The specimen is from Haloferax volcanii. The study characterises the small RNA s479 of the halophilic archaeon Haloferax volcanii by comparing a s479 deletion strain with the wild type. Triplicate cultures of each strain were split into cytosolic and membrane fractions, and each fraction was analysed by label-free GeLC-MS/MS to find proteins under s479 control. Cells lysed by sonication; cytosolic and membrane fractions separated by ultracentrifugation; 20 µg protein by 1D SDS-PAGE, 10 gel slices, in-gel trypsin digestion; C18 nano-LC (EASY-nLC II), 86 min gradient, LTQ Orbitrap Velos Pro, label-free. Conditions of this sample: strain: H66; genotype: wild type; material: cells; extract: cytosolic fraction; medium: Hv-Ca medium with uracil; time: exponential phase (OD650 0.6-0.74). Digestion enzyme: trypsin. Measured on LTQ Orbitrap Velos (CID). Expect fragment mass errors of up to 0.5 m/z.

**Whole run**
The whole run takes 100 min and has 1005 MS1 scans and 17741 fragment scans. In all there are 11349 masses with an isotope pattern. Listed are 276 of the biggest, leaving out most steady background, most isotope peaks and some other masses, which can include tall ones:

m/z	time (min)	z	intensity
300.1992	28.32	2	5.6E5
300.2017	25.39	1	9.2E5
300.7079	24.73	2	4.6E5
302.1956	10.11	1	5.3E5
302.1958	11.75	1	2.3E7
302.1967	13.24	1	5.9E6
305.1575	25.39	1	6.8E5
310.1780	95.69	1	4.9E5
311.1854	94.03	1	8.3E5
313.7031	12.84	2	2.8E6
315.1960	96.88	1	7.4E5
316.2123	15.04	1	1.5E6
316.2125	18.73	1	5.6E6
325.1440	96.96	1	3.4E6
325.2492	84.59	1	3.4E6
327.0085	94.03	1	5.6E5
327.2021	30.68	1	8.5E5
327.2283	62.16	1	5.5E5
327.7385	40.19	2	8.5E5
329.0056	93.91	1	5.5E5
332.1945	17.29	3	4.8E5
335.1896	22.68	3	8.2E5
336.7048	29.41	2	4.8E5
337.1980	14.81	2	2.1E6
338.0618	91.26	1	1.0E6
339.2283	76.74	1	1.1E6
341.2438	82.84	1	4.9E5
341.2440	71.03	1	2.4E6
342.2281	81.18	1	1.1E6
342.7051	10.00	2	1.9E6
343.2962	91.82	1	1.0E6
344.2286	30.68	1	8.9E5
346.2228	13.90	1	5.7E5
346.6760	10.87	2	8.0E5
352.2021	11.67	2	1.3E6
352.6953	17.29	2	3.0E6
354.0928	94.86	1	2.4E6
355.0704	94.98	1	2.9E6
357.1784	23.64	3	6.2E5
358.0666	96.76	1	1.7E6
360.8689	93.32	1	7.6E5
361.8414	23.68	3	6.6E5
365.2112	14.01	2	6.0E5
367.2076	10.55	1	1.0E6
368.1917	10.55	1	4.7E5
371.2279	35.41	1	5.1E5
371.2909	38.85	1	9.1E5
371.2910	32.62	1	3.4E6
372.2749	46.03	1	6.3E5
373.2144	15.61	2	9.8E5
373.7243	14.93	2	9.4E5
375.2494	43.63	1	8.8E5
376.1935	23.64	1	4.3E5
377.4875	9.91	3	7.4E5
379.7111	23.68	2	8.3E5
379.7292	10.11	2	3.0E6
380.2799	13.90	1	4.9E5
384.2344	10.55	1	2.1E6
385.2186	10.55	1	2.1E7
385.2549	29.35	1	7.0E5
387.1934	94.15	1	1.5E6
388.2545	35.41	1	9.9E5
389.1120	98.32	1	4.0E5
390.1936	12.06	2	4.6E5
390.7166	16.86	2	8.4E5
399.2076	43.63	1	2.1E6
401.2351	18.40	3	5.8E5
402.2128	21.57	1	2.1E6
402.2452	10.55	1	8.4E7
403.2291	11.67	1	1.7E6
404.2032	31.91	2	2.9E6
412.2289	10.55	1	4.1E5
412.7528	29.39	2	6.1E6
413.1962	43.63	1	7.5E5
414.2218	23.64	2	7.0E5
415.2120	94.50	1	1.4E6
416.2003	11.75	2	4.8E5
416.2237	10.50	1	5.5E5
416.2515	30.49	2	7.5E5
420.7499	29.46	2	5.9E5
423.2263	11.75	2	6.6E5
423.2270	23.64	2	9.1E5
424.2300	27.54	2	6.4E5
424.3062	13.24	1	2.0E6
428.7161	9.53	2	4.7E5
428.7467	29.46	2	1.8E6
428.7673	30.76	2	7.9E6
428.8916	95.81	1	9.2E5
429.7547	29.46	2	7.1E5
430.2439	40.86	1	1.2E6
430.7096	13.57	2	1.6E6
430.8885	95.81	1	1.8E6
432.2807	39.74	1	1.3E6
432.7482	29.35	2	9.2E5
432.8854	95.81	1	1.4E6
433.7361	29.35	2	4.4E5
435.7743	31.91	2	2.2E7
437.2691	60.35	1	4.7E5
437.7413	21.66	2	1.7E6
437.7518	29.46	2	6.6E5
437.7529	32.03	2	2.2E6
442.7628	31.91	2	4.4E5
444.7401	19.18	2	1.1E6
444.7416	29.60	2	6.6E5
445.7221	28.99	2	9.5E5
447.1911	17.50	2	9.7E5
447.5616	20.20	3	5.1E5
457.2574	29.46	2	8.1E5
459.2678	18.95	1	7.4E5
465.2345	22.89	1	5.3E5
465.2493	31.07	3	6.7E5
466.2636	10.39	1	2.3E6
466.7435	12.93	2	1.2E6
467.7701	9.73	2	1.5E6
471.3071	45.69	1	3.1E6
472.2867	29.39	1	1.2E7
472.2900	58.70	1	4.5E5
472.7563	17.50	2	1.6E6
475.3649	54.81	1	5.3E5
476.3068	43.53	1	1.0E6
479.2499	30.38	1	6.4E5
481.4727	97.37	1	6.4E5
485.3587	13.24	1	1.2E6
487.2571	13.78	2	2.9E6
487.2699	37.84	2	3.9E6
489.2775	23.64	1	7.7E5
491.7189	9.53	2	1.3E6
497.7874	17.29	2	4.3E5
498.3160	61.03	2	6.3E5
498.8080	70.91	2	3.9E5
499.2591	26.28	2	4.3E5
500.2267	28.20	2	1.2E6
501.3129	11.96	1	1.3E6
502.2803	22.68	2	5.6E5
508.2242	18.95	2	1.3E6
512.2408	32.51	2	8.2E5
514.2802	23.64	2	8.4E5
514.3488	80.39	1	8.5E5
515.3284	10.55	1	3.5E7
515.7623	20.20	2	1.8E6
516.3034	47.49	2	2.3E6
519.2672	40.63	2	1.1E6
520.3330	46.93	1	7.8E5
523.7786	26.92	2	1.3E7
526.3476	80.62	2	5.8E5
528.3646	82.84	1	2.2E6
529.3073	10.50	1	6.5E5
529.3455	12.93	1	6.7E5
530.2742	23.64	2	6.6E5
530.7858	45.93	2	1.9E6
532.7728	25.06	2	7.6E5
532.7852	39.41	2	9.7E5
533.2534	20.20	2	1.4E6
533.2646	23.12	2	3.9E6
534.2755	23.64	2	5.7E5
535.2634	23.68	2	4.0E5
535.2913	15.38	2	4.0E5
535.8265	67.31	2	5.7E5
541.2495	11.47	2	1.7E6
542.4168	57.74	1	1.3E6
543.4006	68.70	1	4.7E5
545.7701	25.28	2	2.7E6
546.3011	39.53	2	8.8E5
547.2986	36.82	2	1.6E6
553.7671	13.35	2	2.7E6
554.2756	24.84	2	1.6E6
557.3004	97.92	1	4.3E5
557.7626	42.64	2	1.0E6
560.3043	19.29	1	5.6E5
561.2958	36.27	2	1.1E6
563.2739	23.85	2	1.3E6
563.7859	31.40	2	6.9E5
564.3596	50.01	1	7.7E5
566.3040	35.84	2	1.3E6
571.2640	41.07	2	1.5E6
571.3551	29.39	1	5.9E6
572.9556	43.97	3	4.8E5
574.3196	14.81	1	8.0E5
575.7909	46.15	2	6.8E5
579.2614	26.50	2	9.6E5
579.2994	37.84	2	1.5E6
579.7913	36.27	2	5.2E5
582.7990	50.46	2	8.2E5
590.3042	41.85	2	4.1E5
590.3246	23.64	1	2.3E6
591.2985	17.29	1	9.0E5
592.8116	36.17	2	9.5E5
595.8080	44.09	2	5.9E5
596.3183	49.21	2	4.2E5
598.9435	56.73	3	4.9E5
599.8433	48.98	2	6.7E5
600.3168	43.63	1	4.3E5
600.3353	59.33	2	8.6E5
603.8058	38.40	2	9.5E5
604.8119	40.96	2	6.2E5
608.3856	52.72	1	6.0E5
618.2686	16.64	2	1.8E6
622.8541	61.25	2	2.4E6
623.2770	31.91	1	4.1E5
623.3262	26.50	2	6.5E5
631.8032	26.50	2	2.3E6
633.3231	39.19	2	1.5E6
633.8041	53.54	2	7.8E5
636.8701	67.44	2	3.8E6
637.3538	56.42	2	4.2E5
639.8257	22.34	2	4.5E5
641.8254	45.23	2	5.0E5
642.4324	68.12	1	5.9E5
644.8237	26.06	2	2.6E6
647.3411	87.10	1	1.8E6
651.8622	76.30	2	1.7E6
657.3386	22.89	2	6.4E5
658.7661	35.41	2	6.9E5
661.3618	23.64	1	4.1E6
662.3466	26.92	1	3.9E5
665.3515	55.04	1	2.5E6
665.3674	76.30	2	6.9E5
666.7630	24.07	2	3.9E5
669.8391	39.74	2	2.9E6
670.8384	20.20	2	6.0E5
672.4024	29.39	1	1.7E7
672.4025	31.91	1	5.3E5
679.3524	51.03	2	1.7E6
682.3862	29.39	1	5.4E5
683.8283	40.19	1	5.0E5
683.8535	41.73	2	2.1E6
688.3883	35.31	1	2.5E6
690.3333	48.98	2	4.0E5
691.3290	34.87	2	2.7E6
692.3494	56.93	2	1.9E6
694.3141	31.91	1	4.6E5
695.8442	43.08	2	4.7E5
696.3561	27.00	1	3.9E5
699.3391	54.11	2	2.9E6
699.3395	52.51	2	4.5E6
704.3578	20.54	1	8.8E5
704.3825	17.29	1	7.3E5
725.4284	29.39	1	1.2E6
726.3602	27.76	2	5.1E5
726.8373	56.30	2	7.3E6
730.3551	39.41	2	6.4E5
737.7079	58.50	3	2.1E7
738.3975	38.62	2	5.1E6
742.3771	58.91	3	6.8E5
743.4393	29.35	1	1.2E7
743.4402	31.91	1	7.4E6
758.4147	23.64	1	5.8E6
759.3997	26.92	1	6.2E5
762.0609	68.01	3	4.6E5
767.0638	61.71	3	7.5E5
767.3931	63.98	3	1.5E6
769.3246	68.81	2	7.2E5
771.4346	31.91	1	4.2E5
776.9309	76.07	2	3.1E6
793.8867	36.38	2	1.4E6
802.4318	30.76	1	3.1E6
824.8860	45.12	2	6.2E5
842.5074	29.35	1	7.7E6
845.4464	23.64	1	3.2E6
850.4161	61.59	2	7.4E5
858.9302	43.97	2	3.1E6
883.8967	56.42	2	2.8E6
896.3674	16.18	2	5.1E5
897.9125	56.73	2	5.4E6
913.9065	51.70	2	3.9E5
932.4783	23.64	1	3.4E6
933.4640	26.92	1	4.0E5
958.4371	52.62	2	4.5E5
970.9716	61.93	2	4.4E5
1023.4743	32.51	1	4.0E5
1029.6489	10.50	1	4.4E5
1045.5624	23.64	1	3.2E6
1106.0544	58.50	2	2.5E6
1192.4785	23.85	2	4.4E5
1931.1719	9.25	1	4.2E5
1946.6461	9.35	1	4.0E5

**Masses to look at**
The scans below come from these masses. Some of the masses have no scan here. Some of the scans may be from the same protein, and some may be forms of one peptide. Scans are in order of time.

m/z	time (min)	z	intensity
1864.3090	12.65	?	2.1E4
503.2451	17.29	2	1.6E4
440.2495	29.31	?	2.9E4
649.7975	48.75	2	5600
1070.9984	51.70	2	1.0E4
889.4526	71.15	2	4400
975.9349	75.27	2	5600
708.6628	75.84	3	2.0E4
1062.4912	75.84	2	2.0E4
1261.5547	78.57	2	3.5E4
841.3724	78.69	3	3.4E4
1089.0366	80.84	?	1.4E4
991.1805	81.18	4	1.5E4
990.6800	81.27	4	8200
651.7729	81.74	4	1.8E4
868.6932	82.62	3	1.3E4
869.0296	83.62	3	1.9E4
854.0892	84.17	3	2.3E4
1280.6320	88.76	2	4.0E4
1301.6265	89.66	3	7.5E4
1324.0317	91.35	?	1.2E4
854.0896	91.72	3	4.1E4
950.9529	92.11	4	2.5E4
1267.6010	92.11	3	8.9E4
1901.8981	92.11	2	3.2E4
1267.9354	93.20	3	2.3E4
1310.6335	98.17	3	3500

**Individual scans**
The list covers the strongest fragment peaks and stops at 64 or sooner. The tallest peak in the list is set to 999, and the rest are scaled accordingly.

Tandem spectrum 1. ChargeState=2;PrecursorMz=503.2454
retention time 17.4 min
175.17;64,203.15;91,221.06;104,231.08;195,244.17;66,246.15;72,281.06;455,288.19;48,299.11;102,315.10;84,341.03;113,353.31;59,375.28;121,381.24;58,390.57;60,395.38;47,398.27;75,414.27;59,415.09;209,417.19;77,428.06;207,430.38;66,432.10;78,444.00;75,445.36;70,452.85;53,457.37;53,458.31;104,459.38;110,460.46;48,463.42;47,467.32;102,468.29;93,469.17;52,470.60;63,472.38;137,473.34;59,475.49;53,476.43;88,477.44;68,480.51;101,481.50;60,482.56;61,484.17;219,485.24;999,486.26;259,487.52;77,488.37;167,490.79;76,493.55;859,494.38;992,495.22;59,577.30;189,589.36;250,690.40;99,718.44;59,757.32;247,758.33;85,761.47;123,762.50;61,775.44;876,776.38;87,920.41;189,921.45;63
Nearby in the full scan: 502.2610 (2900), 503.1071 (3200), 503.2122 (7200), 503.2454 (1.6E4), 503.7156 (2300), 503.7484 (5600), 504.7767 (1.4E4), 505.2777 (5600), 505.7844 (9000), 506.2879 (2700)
Identified fragments:
- y1+ +R, 175.17
- y2+ +A, 246.15
- y3+ +E, 375.28
- y4+ +L, 488.37
- y5+ +T, 589.36
- y6+ +E, 718.44
- y7+ +G, 775.44
- y8++ +E, 452.85
- b2+ +TE, 231.08
- b3+ +G, 288.19
- b4+ +E, 417.19
- a2+, 203.15
- prec-H2O++, 494.38
- y7+ 13C, 776.38
Matches:
#1 TEGETLEAR	0.99

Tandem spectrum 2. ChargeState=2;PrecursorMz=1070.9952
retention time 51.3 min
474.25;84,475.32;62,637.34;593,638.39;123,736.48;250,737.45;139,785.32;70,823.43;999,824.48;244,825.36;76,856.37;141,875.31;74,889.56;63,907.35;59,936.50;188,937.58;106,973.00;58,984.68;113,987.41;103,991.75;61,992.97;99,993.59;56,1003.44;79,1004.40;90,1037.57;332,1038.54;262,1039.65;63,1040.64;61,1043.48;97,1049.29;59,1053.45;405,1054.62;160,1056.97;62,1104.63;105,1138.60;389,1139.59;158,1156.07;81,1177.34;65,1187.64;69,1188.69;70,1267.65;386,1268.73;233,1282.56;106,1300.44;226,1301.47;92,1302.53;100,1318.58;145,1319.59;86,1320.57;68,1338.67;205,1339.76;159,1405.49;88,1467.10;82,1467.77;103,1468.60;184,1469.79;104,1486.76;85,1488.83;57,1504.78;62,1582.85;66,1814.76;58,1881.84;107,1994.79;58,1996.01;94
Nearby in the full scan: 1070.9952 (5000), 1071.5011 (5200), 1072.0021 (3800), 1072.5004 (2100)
Identified fragments:
- y4+, 474.25
- y5+ +Y, 637.34
- y6+ +V, 736.48
- y7+ +S, 823.43
- y8+ +L, 936.50
- y9+ +T, 1037.57
- y10+ +T, 1138.60
- y11+ +E, 1267.65
- y12+ +A, 1338.67
- y13+ +E, 1467.77
- y14+ +D, 1582.85
- y18++, 992.97
- b10+, 1003.44
- b13+ +TTL, 1318.58
- b14+ +S, 1405.49
- b15+ +V, 1504.78
- b19+, 1994.79
- b8-H2O+, 785.32
- b9-H2O+, 856.37
- y5+ 13C, 638.39
- y6+ 13C, 737.45
- y7+ 13C, 824.48
- y8+ 13C, 937.58
- y9+ 13C, 1038.54
- y10+ 13C, 1139.59
- y11+ 13C, 1268.73
- b13+ 13C, 1319.59
- y12+ 13C, 1339.76
Matches:
#1 GVTADDDEAETTLSVYNVNK	0.99

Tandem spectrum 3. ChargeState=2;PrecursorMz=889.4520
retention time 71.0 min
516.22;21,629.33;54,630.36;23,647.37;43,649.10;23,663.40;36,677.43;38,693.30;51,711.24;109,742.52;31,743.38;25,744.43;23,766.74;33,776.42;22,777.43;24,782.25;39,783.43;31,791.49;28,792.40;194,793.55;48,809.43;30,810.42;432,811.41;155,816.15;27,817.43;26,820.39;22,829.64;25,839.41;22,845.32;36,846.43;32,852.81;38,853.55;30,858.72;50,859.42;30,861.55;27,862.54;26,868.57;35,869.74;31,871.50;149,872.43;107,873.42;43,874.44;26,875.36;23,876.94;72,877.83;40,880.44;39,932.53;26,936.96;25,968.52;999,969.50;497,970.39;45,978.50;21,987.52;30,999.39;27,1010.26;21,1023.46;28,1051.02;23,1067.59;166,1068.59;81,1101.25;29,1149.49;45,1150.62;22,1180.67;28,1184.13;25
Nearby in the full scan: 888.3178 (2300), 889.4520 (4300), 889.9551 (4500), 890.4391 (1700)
Identified fragments:
- y5+, 629.33
- y6+ +L, 742.52
- y7+ +E, 871.50
- y8+ +P, 968.52
- y9+ +V, 1067.59
- y10+ +L, 1180.67
- b6+, 711.24
- b7+ +V, 810.42
- y7-H2O+, 853.55
- b6-H2O+, 693.30
- b7-H2O+, 792.40
- y5+ 13C, 630.36
- b7-H2O+ 13C, 793.55
- b7+ 13C, 811.41
- y7+ 13C, 872.43
- y8+ 13C, 969.50
- y9+ 13C, 1068.59
Matches:
#1 FAYDTLVPELPEEVR	0.99

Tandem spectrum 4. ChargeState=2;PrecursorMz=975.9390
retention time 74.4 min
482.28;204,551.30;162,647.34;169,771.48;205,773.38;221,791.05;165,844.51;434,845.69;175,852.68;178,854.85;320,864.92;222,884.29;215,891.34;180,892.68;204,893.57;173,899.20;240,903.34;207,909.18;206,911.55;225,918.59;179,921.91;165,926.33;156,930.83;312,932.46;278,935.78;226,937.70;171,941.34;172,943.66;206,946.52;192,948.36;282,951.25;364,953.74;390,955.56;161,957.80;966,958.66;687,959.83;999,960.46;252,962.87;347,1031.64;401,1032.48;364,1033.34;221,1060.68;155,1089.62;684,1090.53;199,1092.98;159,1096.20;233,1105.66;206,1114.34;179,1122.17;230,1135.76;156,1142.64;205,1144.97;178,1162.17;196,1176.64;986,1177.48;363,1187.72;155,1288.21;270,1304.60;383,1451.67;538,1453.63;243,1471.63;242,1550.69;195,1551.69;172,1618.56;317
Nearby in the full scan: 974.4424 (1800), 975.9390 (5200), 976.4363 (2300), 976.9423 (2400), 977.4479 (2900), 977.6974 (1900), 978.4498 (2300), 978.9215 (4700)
Identified fragments:
- y4+, 551.30
- y6+ +GY, 771.48
- y7+ +M(+15.99), 918.59
- y9+ +GG, 1032.48
- y10+ +G, 1089.62
- y11+ +S, 1176.64
- y12+ +Q, 1304.60
- y13+ +F, 1451.67
- y14+ +V, 1550.69
- y17++ +AAE, 911.55
- b6+, 647.34
- b15+, 1471.63
- b16+ +F, 1618.56
- b5-H2O+, 482.28
- b15-H2O+, 1453.63
- y9+ 13C, 1033.34
- y10+ 13C, 1090.53
- y11+ 13C, 1177.48
- y14+ 13C, 1551.69
Matches:
#1 EAAEVFQSGGGM(+15.99)GYAFWK	0.99

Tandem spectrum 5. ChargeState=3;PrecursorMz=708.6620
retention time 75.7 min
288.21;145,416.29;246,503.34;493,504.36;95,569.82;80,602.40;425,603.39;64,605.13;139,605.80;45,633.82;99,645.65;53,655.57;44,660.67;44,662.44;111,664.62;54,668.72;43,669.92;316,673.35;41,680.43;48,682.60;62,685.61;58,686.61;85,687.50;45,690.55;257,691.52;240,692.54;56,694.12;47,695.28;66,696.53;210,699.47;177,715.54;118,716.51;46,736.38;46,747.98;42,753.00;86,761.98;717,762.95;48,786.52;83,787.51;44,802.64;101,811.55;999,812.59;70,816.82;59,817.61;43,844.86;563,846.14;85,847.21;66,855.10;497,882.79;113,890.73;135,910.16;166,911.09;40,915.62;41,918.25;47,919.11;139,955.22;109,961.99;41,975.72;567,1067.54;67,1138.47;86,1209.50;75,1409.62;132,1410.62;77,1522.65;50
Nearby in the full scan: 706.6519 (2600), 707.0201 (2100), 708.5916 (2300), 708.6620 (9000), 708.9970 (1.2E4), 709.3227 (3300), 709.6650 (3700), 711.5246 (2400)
Identified fragments:
- y2+ +IR, 288.21
- y3+ +Q, 416.29
- y4+ +S, 503.34
- y5+ +V, 602.40
- y6+ +I, 715.54
- y7+ +A, 786.52
- y8+ +E, 915.62
- y15++, 816.82
- y16++ +F, 890.73
- y17++ +E, 955.22
- b9+, 1067.54
- b10+ +A, 1138.47
- b10++, 569.82
- b11+ +A, 1209.50
- b11++, 605.13
- b12++ +E, 669.92
- b13+ +A, 1409.62
- b14+ +I, 1522.65
- b14++, 761.98
- b15++ +V, 811.55
- b16++ +S, 855.10
- b17++ +Q, 919.11
- b18++ +I, 975.72
- b13-H2O++, 696.53
- b14-H2O++, 753.00
- b15-H2O++, 802.64
- b16-H2O++, 846.14
- b17-H2O++, 910.16
- y4+ 13C, 504.36
- y5+ 13C, 603.39
- y6+ 13C, 716.51
- y7+ 13C, 787.51
- b13+ 13C, 1410.62
Matches:
#1 NTEFSDDEEAAEAIVSQIR	0.99

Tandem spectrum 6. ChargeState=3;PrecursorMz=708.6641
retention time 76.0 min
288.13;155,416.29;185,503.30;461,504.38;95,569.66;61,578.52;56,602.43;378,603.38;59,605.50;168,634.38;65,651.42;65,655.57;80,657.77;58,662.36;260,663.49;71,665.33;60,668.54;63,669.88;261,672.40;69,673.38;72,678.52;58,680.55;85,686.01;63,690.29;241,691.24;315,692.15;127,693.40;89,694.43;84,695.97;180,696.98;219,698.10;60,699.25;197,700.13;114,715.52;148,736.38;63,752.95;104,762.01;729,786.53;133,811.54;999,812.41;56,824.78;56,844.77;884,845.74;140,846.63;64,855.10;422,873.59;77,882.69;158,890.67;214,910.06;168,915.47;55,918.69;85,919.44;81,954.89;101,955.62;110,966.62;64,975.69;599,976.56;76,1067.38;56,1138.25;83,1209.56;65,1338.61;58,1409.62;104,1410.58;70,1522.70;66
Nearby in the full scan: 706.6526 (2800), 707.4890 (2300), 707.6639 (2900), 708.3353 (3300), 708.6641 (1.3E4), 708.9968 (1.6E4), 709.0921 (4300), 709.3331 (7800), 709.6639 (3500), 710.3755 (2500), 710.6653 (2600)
Same precursor as scan 5 and at about the same time. The peaks in common include that scan's y3+, y4+, y5+, y6+, y7+, y8+, y16++ and y17++.
Identified fragments:
- y2+ +IR, 288.13
- y3+ +Q, 416.29
- y4+ +S, 503.30
- y5+ +V, 602.43
- y6+ +I, 715.52
- y7+ +A, 786.53
- y8+ +E, 915.47
- y16++, 890.67
- y17++ +E, 954.89
- b9+, 1067.38
- b10++ +A, 569.66
- b11+ +A, 1209.56
- b11++, 605.50
- b12+ +E, 1338.61
- b12++, 669.88
- b13+ +A, 1409.62
- b14+ +I, 1522.70
- b14++, 762.01
- b15++ +V, 811.54
- b16++ +S, 855.10
- b18++ +QI, 975.69
- b14-H2O++, 752.95
- b17-H2O++, 910.06
- b18-H2O++, 966.62
- y4+ 13C, 504.38
- y5+ 13C, 603.38
- b13+ 13C, 1410.58
Matches:
#1 NTEFSDDEEAAEAIVSQIR	0.99

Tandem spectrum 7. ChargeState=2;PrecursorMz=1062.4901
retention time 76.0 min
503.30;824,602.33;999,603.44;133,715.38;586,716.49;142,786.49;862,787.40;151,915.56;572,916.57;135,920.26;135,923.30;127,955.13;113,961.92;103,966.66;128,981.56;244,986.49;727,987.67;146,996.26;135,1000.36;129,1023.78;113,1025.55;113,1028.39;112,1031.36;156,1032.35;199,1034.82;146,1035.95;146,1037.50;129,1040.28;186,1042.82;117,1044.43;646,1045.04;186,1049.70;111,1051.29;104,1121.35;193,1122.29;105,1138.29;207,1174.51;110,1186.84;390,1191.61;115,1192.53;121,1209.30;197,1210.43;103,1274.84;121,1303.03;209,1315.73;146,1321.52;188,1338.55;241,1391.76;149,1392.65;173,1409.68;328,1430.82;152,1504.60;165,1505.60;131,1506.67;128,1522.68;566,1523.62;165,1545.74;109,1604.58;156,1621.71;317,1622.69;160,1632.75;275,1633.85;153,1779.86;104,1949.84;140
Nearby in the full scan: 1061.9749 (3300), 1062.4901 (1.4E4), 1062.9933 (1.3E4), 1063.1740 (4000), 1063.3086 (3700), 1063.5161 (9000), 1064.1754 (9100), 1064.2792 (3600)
The same neutral mass as scan 5, at another charge and at about the same time. The peaks in common include scan 5's b13+, b14+, y4+, y5+, y6+, y7+, y8+ and y17++.
Identified fragments:
- y4+, 503.30
- y5+ +V, 602.33
- y6+ +I, 715.38
- y7+ +A, 786.49
- y8+ +E, 915.56
- y9+ +A, 986.49
- y11+ +EA, 1186.84
- y12+ +E, 1315.73
- y13+ +D, 1430.82
- y14+ +D, 1545.74
- y15+ +S, 1632.75
- y16+ +F, 1779.86
- y17++ +E, 955.13
- b10+, 1138.29
- b11+ +A, 1209.30
- b12+ +E, 1338.55
- b13+ +A, 1409.68
- b14+ +I, 1522.68
- b15+ +V, 1621.71
- b18+ +SQI, 1949.84
- b8-H2O+, 920.26
- b10-NH3+, 1121.35
- b11-NH3+, 1192.53
- b12-NH3+, 1321.52
- b13-NH3+, 1392.65
- b14-H2O+, 1504.60
- b15-NH3+, 1604.58
- y5+ 13C, 603.44
- y6+ 13C, 716.49
- y7+ 13C, 787.40
- y8+ 13C, 916.57
- y9+ 13C, 987.67
- b10-NH3+ 13C, 1122.29
- b11+ 13C, 1210.43
- b14+ 13C, 1523.62
- b15+ 13C, 1622.69
- y15+ 13C, 1633.85
Matches:
#1 NTEFSDDEEAAEAIVSQIR	0.99

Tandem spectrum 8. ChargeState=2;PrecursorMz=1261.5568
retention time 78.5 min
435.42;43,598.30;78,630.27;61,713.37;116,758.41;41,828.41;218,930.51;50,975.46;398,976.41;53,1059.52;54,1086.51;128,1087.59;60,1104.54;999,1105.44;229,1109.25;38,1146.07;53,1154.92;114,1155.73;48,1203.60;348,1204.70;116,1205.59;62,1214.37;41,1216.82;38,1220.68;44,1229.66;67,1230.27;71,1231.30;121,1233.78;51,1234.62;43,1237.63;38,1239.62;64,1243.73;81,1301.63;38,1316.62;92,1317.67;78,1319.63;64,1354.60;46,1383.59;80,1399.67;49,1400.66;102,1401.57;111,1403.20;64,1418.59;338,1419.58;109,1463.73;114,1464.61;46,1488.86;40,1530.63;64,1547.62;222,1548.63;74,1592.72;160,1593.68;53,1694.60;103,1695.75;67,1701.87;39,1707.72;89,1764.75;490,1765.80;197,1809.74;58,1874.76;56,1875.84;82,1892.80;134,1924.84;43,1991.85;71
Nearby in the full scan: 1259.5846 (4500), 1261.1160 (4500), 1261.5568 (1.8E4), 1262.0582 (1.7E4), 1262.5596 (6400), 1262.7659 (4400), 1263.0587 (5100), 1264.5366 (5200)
Identified fragments:
- y3+ +FLR, 435.42
- y4+ +Y, 598.30
- y5+ +D, 713.37
- y6+ +D, 828.41
- y7+ +F, 975.46
- y8+ +E, 1104.54
- y9+ +V, 1203.60
- y10+ +L, 1316.62
- y11+ +M(+15.99), 1463.73
- y12+ +E, 1592.72
- y13+ +D, 1707.72
- y14+ +G, 1764.75
- y15+ +Q, 1892.80
- y16+ +V, 1991.85
- y19++ +SDD, 1154.92
- b6+, 630.27
- b7+ +Q, 758.41
- b9+ +GD, 930.51
- b10+ +E, 1059.52
- b12+ +M(+15.99)L, 1319.63
- b13+ +V, 1418.59
- b14+ +E, 1547.62
- b15+ +F, 1694.60
- b16+ +D, 1809.74
- b17+ +D, 1924.84
- y8-H2O+, 1086.51
- y15-H2O+, 1874.76
- y15-NH3+, 1875.84
- y19-H2O++, 1146.07
- b12-H2O+, 1301.63
- b13-H2O+, 1400.66
- b13-NH3+, 1401.57
- b14-NH3+, 1530.63
- y7+ 13C, 976.41
- y8-H2O+ 13C, 1087.59
- y8+ 13C, 1105.44
- y10+ 13C, 1317.67
- b13+ 13C, 1419.58
- y11+ 13C, 1464.61
- b14+ 13C, 1548.63
- y12+ 13C, 1593.68
- b15+ 13C, 1695.75
- y14+ 13C, 1765.80
Matches:
#1 NVSDDVQGDEM(+15.99)LVEFDDYFLR	0.99

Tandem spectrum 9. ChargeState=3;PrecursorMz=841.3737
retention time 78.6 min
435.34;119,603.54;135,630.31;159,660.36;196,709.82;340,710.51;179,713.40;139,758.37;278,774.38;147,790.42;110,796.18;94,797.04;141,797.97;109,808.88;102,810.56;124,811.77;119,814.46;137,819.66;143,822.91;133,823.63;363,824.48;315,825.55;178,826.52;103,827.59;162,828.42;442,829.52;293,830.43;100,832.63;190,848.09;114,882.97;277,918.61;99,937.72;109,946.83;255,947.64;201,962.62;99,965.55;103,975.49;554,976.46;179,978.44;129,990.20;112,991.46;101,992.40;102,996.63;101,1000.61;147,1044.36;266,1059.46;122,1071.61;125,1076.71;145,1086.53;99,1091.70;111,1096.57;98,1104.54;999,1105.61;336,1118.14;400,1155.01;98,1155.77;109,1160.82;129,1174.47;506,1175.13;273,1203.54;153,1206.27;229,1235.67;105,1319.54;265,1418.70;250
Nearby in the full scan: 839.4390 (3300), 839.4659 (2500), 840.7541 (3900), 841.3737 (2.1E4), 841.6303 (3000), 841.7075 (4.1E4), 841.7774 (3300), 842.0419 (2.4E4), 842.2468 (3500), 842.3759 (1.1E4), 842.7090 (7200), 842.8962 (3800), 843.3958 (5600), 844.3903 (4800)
Same neutral mass as scan 8, at another charge and at about the same time. Shared peaks include that scan's b13+, y3+, y5+, y6+, y7+, y8+, y9+ and y19++.
Identified fragments:
- y3+ +FLR, 435.34
- y5+ +DY, 713.40
- y6+ +D, 828.42
- y7+ +F, 975.49
- y8+ +E, 1104.54
- y9+ +V, 1203.54
- y12++ +EM(+15.99)L, 797.04
- y14++ +GD, 882.97
- y16++ +VQ, 996.63
- y19++ +SDD, 1155.01
- b6+, 630.31
- b7+ +Q, 758.37
- b10+ +GDE, 1059.46
- b12+ +M(+15.99)L, 1319.54
- b12++, 660.36
- b13+ +V, 1418.70
- b13++, 709.82
- b14++ +E, 774.38
- b15++ +F, 848.09
- b18++ +DDY, 1044.36
- b19++ +F, 1118.14
- b20++ +L, 1174.47
- y8-H2O+, 1086.53
- y6+ 13C, 829.52
- y7+ 13C, 976.46
- y8+ 13C, 1105.61
Matches:
#1 NVSDDVQGDEM(+15.99)LVEFDDYFLR	0.99

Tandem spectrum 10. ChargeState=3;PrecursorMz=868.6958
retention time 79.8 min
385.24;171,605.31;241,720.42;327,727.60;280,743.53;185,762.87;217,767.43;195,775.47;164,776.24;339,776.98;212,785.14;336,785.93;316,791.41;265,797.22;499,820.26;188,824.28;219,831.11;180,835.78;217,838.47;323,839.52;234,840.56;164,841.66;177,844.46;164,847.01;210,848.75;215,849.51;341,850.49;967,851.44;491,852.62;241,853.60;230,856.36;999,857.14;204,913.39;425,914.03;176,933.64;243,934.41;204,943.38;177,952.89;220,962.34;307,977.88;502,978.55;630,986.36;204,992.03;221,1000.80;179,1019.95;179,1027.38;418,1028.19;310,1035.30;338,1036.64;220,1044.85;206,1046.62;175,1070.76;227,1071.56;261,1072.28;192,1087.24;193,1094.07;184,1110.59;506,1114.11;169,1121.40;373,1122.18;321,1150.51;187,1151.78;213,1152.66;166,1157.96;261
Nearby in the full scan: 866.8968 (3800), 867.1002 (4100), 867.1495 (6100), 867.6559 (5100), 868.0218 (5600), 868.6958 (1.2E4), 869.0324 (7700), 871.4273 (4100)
Identified fragments:
- y3+ +PIR, 385.24
- y5+ +GY, 605.31
- y6+ +D, 720.42
- y7+ +E, 849.51
- y8+ +W, 1035.30
- y9+ +D, 1150.51
- y18++, 1071.56
- b13++, 785.14
- b16++ +WED, 1000.80
- b18++ +GY, 1110.59
Matches:
#1 EWFEHHTGEDADDWEDGYPIR	0.90

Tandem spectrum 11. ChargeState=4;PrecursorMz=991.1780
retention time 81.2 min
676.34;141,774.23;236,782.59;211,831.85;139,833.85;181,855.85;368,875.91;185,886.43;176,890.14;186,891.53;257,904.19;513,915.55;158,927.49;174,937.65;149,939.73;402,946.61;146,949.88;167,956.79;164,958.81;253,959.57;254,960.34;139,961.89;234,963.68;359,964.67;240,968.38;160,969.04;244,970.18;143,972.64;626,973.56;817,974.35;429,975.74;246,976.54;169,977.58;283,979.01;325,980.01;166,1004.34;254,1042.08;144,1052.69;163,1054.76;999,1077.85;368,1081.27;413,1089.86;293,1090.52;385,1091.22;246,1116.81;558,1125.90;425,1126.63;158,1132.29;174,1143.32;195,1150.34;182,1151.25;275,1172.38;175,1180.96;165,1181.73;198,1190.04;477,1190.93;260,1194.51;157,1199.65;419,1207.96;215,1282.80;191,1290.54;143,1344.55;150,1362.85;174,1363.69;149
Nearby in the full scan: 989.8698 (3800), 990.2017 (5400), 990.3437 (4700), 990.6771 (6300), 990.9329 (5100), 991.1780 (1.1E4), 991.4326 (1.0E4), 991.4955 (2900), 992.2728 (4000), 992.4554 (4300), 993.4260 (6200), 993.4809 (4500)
Identified fragments:
- y17++, 1054.76
- y18++ +A, 1090.52
- y19++ +A, 1125.90
- y22++ +SLE, 1290.54
- b14++, 855.85
- b15++ +A, 891.53
- b17++ +AT, 977.58
- b18++ +E, 1042.08
- b19++ +A, 1077.85
- b20++ +F, 1151.25
Matches:
#1 VWYDAHSDEYDSLEAATEAFLEDAVDWEEFN(+0.98)HR at M+1	0.80
#2 VWYDAHSDEYDSLEAATEAFLEDAVDWEEFNHR at M+2	0.10
Deamidation and a 13C precursor both add about 1 Da.

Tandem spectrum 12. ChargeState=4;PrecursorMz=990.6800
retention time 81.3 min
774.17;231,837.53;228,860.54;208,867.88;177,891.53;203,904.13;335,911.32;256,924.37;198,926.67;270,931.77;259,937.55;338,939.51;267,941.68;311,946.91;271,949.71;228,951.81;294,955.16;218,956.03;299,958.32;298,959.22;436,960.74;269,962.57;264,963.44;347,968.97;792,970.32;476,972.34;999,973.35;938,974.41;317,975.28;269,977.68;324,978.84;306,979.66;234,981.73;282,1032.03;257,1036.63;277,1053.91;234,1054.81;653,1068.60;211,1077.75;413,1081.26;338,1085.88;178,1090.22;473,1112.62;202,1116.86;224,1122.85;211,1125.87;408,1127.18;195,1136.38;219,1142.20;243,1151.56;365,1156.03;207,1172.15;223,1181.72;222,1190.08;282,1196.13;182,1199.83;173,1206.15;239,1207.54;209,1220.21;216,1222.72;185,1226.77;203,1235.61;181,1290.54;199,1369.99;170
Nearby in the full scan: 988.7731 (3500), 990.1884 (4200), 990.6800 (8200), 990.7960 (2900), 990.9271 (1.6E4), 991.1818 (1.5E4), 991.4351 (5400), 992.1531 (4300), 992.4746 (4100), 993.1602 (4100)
Identified fragments:
- y14++, 904.13
- y17++ +TEA, 1054.81
- y18++ +A, 1090.22
- y19++ +A, 1125.87
- y20++ +E, 1190.08
- b15++, 891.53
- b17++ +AT, 977.68
- b19++ +EA, 1077.75
- b21++ +FL, 1207.54
Matches:
#1 VWYDAHSDEYDSLEAATEAFLEDAVDWEEFNHR	0.90

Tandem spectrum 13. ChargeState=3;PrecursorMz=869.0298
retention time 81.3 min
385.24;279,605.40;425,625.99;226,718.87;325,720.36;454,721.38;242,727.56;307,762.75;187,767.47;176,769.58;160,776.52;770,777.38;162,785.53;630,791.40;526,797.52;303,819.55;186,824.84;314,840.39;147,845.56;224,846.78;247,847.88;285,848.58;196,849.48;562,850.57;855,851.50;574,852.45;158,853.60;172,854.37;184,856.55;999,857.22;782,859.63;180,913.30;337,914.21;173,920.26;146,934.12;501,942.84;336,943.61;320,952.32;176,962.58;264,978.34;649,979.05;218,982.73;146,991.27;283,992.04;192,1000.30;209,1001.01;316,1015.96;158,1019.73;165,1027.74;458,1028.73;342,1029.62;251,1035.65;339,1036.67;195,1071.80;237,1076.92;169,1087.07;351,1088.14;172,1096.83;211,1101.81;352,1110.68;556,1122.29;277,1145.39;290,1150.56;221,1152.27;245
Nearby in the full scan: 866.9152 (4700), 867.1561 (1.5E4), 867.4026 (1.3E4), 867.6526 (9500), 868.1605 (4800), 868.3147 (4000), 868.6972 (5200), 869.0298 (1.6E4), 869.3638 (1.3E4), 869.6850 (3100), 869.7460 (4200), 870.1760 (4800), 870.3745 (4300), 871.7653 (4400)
Identified fragments:
- y3+ +PIR, 385.24
- y5+ +GY, 605.40
- y6+ +D, 720.36
- y7+ +E, 849.48
- y8+ +W, 1035.65
- y9+ +D, 1150.56
- y14++, 819.55
- y18++, 1071.80
- y19++ +F, 1145.39
- b13++, 785.53
- b15++ +WE, 942.84
- b16++ +D, 1000.30
- b18++ +GY, 1110.68
- b10-H2O++ or y16+++, 625.99
- y6+ 13C, 721.38
- y8+ 13C, 1036.67
Matches:
#1 EWFEHHTGEDADDWEDGYPIR at M+1	0.99

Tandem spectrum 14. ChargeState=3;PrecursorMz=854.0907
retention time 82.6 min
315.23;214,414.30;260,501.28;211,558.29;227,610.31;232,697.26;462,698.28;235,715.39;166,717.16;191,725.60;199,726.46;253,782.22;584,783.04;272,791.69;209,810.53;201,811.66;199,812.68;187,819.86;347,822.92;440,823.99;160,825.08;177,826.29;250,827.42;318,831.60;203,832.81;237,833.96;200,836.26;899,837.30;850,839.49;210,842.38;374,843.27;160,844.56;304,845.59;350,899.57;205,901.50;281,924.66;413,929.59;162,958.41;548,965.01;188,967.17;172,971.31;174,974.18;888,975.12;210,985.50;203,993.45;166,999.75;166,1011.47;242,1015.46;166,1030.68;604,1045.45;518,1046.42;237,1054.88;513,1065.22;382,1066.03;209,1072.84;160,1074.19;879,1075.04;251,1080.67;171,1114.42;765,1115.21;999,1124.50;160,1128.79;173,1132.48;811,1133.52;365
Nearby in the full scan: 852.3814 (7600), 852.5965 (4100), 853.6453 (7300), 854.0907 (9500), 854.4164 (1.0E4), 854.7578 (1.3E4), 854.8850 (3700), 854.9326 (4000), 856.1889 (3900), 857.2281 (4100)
Identified fragments:
- y3+ +PAK, 315.23
- y4+ +V, 414.30
- y5+ +S, 501.28
- y8+ +EVL, 842.38
- y9+ +G, 899.57
- b8+, 985.50
- b13++, 782.22
- b14++ +V, 831.60
- b16++ +GE, 924.66
- b17++ +V, 974.18
- b18++ +L, 1030.68
- b19++ +S, 1074.19
- b17-H2O++, 965.01
- b19-H2O++, 1065.22
- y8+ 13C, 843.27
Matches:
#1 EIYDM(+15.99)FGLGEYVEVGEVLSVPAK	0.90

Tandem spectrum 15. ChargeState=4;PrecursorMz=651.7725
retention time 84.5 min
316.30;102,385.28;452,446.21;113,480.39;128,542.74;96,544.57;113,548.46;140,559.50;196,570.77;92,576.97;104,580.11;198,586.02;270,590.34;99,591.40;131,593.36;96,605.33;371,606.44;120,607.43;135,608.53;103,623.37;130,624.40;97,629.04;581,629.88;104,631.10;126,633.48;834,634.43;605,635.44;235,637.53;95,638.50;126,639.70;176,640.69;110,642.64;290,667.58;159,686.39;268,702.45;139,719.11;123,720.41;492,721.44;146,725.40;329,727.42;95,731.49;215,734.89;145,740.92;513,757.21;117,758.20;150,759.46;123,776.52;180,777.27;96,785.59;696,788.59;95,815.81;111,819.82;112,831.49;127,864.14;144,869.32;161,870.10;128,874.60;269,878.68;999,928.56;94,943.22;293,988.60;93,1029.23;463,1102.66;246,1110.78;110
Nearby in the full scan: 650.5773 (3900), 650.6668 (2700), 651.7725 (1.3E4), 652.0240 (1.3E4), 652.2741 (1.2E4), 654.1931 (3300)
Same neutral mass as scan 10, at another charge, but 5 min later. Shared peaks include scan 10's b13++, b18++, y3+, y5+ and y6+.
Identified fragments:
- y3+ +PIR, 385.28
- y4+ +Y, 548.46
- y5+ +G, 605.33
- y6+ +D, 720.41
- y10++, 633.48
- b2+ +EW, 316.30
- b13++, 785.59
- b14++ +W, 878.68
- b15++ +E, 943.22
- b15+++, 629.04
- b17++ +DG, 1029.23
- b18++ +Y, 1110.78
- b18+++, 740.92
- y5+ 13C, 606.44
- y6+ 13C, 721.44
Matches:
#1 EWFEHHTGEDADDWEDGYPIR	0.99

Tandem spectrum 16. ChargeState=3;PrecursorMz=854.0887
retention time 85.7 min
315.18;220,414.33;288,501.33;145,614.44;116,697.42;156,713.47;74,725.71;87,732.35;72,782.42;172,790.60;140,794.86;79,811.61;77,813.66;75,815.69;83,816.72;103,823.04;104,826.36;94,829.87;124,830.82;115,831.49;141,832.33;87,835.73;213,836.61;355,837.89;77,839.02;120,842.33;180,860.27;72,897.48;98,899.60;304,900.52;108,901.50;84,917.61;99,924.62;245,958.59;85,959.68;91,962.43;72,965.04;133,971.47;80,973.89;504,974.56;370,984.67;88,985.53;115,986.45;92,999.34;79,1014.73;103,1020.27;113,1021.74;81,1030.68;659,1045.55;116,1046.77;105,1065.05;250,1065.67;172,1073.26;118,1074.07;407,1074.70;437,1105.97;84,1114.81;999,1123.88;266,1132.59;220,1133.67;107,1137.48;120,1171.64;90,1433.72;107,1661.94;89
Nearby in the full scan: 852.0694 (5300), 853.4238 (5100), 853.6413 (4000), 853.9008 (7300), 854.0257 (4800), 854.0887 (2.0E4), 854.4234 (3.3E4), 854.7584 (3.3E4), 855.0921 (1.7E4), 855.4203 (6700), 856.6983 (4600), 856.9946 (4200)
The same precursor as scan 14, but 3 min later. The peaks in common include that scan's b17++, b18++, b19++, y3+, y4+, y5+, y8+ and y9+.
Identified fragments:
- y3+ +PAK, 315.18
- y4+ +V, 414.33
- y5+ +S, 501.33
- y6+ +L, 614.44
- y7+ +V, 713.47
- y8+ +E, 842.33
- y9+ +G, 899.60
- b8+, 985.53
- b10+ +GE, 1171.64
- b12+ +YV, 1433.72
- b14+ +EV, 1661.94
- b14++, 831.49
- b15++ +G, 860.27
- b16++ +E, 924.62
- b17++ +V, 973.89
- b18++ +L, 1030.68
- b19++ +S, 1074.07
- b20++ +V, 1123.88
- b17-H2O++, 965.04
- b18-H2O++, 1021.74
- b19-H2O++, 1065.05
- b20-H2O++, 1114.81
- y9+ 13C, 900.52
Matches:
#1 EIYDM(+15.99)FGLGEYVEVGEVLSVPAK	0.99

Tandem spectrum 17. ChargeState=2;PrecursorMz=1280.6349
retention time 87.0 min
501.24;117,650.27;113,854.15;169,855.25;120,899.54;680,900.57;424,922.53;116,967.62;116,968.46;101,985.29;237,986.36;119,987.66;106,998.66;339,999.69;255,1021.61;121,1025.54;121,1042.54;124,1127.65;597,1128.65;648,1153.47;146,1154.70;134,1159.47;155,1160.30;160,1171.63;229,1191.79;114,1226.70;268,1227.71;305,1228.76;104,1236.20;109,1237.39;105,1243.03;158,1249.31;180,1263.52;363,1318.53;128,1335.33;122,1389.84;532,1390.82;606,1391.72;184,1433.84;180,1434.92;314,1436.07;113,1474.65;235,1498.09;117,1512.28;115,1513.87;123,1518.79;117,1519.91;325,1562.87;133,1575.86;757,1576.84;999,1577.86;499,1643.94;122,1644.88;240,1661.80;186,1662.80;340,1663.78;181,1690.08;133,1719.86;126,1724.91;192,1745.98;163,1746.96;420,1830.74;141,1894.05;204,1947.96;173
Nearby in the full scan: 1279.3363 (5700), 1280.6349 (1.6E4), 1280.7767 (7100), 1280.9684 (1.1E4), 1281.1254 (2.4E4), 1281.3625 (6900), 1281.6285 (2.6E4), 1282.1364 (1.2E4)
Same neutral mass as scan 16, in a different charge state. Recurring here: that scan's b10+, b14+, y5+ and y9+.
Identified fragments:
- y5+, 501.24
- y9+, 899.54
- y10+ +V, 998.66
- y11+ +E, 1127.65
- y12+ +V, 1226.70
- y13+ +Y, 1389.84
- y14+ +E, 1518.79
- y15+ +G, 1575.86
- y17+ +GL, 1745.98
- b9+, 1042.54
- b10+ +E, 1171.63
- b14+, 1661.80
- b5-H2O+, 650.27
- b10-H2O+, 1153.47
- y9+ 13C, 900.57
- y10+ 13C, 999.69
Matches:
#1 EIYDM(+15.99)FGLGEYVEVGEVLSVPAK	0.90

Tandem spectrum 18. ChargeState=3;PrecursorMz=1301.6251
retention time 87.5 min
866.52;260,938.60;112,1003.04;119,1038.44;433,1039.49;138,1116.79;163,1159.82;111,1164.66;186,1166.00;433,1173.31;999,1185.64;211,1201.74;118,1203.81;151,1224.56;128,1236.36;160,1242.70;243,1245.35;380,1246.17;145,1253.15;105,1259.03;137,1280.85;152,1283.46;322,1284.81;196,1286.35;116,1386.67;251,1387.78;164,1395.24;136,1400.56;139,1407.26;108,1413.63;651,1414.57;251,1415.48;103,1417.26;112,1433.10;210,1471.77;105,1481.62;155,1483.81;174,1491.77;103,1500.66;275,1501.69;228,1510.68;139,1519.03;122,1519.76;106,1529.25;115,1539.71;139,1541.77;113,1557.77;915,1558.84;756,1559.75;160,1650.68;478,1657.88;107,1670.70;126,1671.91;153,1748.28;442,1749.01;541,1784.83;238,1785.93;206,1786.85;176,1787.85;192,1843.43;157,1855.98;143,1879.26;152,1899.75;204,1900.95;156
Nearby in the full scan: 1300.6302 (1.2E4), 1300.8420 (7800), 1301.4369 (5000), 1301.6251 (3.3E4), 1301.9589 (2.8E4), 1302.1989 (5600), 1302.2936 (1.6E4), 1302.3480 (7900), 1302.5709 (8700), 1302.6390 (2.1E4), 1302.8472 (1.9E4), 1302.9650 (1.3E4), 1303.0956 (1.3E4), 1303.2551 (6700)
Identified fragments:
- y8+, 866.52
- y10+ +TA, 1038.44
- y11+ +F, 1185.64
- y12+ +G, 1242.70
- y14+ +SG, 1386.67
- y15+ +N(+0.98), 1501.69
- y17+ +IG, 1671.91
- y24++, 1245.35
- y27++ +HGE, 1407.26
- y28++ +E, 1471.77
- y29++ +D, 1529.25
- y31++ +NE, 1650.68
- b12+, 1413.63
- b13+ +P, 1510.68
- b14+ +F, 1657.88
- b16+ +EL, 1899.75
- b19++ +FAN, 1116.79
- b20++ +I, 1173.31
- b21++ +G, 1201.74
- b22++ +N(+0.98), 1259.03
- b26++, 1433.10
- b34++, 1843.43
- y16-NH3+, 1541.77
- b27++ or y15-H2O+, 1483.81
- y10+ 13C, 1039.49
- y14+ 13C, 1387.78
- b12+ 13C, 1414.57
Matches:
#1 LYVNINEDEHGEPFELFANIGN(+0.98)SGGFTASFTEALAK	0.45
#2 LYVNINEDEHGEPFELFAN(+0.98)IGNSGGFTASFTEALAK	0.20
Same sequence; the site is what is uncertain.

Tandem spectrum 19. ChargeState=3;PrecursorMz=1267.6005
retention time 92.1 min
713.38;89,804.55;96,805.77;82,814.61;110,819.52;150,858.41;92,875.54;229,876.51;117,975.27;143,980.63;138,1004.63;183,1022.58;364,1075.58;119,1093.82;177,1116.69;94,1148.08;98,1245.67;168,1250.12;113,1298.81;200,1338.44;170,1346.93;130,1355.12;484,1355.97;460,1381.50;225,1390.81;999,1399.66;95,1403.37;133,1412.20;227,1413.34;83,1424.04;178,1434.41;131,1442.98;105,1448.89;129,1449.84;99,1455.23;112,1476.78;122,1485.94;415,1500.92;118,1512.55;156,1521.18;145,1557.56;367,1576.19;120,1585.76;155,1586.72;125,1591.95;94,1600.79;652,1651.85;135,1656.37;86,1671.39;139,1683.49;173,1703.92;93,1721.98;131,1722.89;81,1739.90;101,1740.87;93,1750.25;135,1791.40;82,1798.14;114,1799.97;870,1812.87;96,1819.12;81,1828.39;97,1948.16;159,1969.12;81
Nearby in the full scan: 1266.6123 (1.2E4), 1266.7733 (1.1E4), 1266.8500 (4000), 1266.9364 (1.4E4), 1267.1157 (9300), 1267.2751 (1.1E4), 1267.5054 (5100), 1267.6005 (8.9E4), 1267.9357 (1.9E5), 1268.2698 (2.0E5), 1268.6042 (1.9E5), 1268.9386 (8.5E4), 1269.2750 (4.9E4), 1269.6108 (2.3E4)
Identified fragments:
- y8+, 804.55
- y9+ +A, 875.54
- y10+ +F, 1022.58
- y14+, 1448.89
- y17+ +GSE, 1721.98
- y19+ +LI, 1948.16
- y29++, 1521.18
- b15+, 1651.85
- b33++, 1750.25
- y10-H2O+, 1004.63
- y17-H2O+, 1703.92
- b8-H2O+, 814.61
- b26-H2O++, 1381.50
- b35-H2O++, 1819.12
- b25++ or y26++, 1355.12
- y9+ 13C, 876.51
- y14+ 13C, 1449.84
- y17+ 13C, 1722.89
Matches:
#1 DVFGNVEAFLDSEEVSDLIGSELELAFADSPSDVGK	0.90

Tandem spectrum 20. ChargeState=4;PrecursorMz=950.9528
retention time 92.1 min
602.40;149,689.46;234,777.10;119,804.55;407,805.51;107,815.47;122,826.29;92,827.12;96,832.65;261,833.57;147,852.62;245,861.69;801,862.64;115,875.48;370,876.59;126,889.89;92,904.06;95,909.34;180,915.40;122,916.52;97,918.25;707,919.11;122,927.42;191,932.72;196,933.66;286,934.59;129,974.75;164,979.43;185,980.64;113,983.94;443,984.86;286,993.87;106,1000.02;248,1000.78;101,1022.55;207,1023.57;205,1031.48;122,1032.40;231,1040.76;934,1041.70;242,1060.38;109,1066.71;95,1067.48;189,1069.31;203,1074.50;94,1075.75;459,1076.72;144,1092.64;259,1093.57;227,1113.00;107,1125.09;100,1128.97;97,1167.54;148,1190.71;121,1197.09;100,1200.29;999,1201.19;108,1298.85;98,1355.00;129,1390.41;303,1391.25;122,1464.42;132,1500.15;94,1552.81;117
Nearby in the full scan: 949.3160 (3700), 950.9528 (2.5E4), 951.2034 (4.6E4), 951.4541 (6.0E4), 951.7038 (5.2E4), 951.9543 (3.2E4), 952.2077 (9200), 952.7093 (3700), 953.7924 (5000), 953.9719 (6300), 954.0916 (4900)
Same neutral mass as scan 19, in a different charge state and at about the same time. Shared peaks include scan 19's y8+, y9+ and y10+.
Identified fragments:
- y6+, 602.40
- y7+ +S, 689.46
- y8+ +D, 804.55
- y9+ +A, 875.48
- y10+ +F, 1022.55
- y11+ +A, 1093.57
- y17++, 861.69
- y18++ +I, 918.25
- y19++ +L, 974.75
- y20++ +D, 1032.40
- y21++ +S, 1075.75
- y22++ +V, 1125.09
- b10+, 1092.64
- b14+, 1552.81
- b18++, 983.94
- b19++ +I, 1040.76
- b20++ +G, 1069.31
- b26++, 1390.41
- b8-NH3+, 815.47
- b25++ or y26++, 1355.00
- y8+ 13C, 805.51
- y9+ 13C, 876.59
Matches:
#1 DVFGNVEAFLDSEEVSDLIGSELELAFADSPSDVGK	0.90

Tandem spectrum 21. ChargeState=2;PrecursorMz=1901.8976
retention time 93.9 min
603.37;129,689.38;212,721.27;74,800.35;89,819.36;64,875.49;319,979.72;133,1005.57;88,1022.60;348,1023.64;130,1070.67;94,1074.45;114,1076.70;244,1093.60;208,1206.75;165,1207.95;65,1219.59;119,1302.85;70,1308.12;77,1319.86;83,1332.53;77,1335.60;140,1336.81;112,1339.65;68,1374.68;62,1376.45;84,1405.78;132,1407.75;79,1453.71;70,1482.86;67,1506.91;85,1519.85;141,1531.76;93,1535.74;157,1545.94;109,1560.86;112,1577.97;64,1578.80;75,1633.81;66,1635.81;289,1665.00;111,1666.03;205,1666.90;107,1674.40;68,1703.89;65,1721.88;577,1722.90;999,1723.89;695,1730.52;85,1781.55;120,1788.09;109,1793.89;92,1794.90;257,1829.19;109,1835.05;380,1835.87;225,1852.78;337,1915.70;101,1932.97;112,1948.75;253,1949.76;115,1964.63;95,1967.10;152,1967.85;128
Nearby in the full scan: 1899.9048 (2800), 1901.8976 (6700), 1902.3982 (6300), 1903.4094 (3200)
Identified fragments:
- y7+, 689.38
- y9+ +AD, 875.49
- y10+ +F, 1022.60
- y11+ +A, 1093.60
- y12+ +L, 1206.75
- y13+ +E, 1335.60
- y15+ +EL, 1577.97
- y16+ +S, 1665.00
- y17+ +G, 1721.88
- y18+ +I, 1835.05
- y34++, 1793.89
- b9+, 979.72
- b18+, 1967.10
- y10-NH3+, 1005.57
- y11-NH3+, 1076.70
- y15-NH3+, 1560.86
- y17-H2O+, 1703.89
- b10-H2O+, 1074.45
- b13-H2O+, 1405.78
- b14-NH3+, 1535.74
- b15-H2O+, 1633.81
- y10+ 13C, 1023.64
- y12+ 13C, 1207.95
- y15+ 13C, 1578.80
Matches:
#1 DVFGNVEAFLDSEEVSDLIGSELELAFADSPSDVGK at M+2	0.90

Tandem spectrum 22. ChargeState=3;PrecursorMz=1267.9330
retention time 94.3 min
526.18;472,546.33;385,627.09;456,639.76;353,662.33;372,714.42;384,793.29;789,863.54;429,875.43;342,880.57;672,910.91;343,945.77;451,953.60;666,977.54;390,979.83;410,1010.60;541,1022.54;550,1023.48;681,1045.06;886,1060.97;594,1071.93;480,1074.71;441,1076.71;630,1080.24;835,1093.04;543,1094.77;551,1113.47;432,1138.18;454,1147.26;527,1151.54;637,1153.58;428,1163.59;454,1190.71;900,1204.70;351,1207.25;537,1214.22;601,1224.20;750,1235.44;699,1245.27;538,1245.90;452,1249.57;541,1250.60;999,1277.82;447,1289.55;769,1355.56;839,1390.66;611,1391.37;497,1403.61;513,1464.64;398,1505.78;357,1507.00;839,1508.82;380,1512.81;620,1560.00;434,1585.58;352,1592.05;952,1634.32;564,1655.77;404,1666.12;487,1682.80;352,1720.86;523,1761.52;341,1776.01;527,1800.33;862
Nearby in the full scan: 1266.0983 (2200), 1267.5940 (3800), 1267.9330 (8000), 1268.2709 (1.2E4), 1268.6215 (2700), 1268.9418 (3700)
Identified fragments:
- y33++, 1720.86
- b26++, 1390.66
- y11+ or b10+, 1093.04
- y31++ or b15-H2O+, 1634.32
Matches:
#1 DVFGDVEAFLDSEEVSDLIGSELELAFADSPSDVGK	0.60

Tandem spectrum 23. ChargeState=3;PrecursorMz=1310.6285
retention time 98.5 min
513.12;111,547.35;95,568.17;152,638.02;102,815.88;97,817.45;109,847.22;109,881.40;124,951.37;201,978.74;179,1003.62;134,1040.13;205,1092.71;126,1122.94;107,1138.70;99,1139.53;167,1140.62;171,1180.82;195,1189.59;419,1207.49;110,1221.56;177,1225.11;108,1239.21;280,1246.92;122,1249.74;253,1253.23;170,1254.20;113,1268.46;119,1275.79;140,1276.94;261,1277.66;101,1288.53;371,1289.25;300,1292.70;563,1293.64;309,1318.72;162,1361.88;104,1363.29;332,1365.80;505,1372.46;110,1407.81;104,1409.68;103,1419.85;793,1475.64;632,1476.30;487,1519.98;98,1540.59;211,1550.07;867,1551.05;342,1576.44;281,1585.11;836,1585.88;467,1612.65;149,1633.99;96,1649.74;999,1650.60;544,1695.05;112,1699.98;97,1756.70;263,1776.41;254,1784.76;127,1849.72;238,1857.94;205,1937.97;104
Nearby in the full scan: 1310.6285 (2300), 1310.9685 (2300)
Identified fragments:
- y8+, 817.45
- y10+ +AD, 1003.62
- y12+ +AF, 1221.56
- y22++, 1139.53
- y23++ +V, 1189.59
- y26++ +SEE, 1361.88
- y28++ +LD, 1475.64
- y30++ +AF, 1585.11
- y33++ +DVE, 1756.70
- y34++ +G, 1784.76
- b12-H2O+, 1277.66
- b23-H2O++, 1225.11
- y31++ or b31++, 1649.74
- y18+ or y35-H2O++, 1849.72
Matches:
#1 DVFGDVEAFLDSEEVSDLIGSELELAFADSPSDVGKK	0.90

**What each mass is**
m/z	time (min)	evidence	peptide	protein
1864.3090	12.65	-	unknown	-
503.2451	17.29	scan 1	TEGETLEAR	Vitamin B12-dependent ribonucleotide reductase (A0A8T5CFG5)
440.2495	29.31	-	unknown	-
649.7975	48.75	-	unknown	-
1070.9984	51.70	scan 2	GVTADDDEAETTLSVYNVNK	Vitamin B12-dependent ribonucleotide reductase (A0A8T5CFG5)
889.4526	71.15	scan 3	FAYDTLVPELPEEVR	Vitamin B12-dependent ribonucleotide reductase (A0A8T5CFG5)
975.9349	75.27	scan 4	EAAEVFQSGGGM(+15.99)GYAFWK	Vitamin B12-dependent ribonucleotide reductase (A0A8T5CFG5)
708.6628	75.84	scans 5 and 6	NTEFSDDEEAAEAIVSQIR	Vitamin B12-dependent ribonucleotide reductase (A0A8T5CFG5)
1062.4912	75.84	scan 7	NTEFSDDEEAAEAIVSQIR	Vitamin B12-dependent ribonucleotide reductase (A0A8T5CFG5)
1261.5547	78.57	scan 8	NVSDDVQGDEM(+15.99)LVEFDDYFLR	Vitamin B12-dependent ribonucleotide reductase (A0A8T5CFG5)
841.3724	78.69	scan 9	NVSDDVQGDEM(+15.99)LVEFDDYFLR	Vitamin B12-dependent ribonucleotide reductase (A0A8T5CFG5)
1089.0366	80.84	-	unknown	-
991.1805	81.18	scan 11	VWYDAHSDEYDSLEAATEAFLEDAVDWEEFN(+0.98)HR at M+1 (uncertain)	Vitamin B12-dependent ribonucleotide reductase (A0A8T5CFG5)
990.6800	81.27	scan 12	VWYDAHSDEYDSLEAATEAFLEDAVDWEEFNHR	Vitamin B12-dependent ribonucleotide reductase (A0A8T5CFG5)
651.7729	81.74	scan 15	EWFEHHTGEDADDWEDGYPIR	Vitamin B12-dependent ribonucleotide reductase (A0A8T5CFG5)
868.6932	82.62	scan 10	EWFEHHTGEDADDWEDGYPIR	Vitamin B12-dependent ribonucleotide reductase (A0A8T5CFG5)
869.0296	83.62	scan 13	EWFEHHTGEDADDWEDGYPIR at M+1	Vitamin B12-dependent ribonucleotide reductase (A0A8T5CFG5)
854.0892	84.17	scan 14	EIYDM(+15.99)FGLGEYVEVGEVLSVPAK	Vitamin B12-dependent ribonucleotide reductase (A0A8T5CFG5)
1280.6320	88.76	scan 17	EIYDM(+15.99)FGLGEYVEVGEVLSVPAK	Vitamin B12-dependent ribonucleotide reductase (A0A8T5CFG5)
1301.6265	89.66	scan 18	LYVNINEDEHGEPFELFANIGN(+0.98)SGGFTASFTEALAK (only a guess)	Vitamin B12-dependent ribonucleotide reductase (A0A8T5CFG5), if the peptide is right
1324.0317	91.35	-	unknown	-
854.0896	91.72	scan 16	EIYDM(+15.99)FGLGEYVEVGEVLSVPAK	Vitamin B12-dependent ribonucleotide reductase (A0A8T5CFG5)
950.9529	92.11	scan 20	DVFGNVEAFLDSEEVSDLIGSELELAFADSPSDVGK	Vitamin B12-dependent ribonucleotide reductase (A0A8T5CFG5)
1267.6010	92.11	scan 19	DVFGNVEAFLDSEEVSDLIGSELELAFADSPSDVGK	Vitamin B12-dependent ribonucleotide reductase (A0A8T5CFG5)
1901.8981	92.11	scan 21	DVFGNVEAFLDSEEVSDLIGSELELAFADSPSDVGK at M+2	Vitamin B12-dependent ribonucleotide reductase (A0A8T5CFG5)
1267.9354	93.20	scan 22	DVFGDVEAFLDSEEVSDLIGSELELAFADSPSDVGK (uncertain)	Vitamin B12-dependent ribonucleotide reductase (A0A8T5CFG5) (or a close relative), if the peptide is right
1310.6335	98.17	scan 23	DVFGDVEAFLDSEEVSDLIGSELELAFADSPSDVGKK	Vitamin B12-dependent ribonucleotide reductase (A0A8T5CFG5) (or a close relative)

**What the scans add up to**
- Scans 1, 2, 3, 4, 5, 6, 7, 8, 9, 10, 11, 12, 13, 14, 15, 16, 17, 19, 20, 21 and 23: 11 peptides of Vitamin B12-dependent ribonucleotide reductase (JK351_13515, A0A8T5CFG5). These scans cover residues 18-26, 105-139, 196-213, 367-389, 466-498, 598-618, 652-672 and 789-844 of its 1033 residues. 1 of the peptides could also come from a close relative. Scans 18 and 22 may belong here too.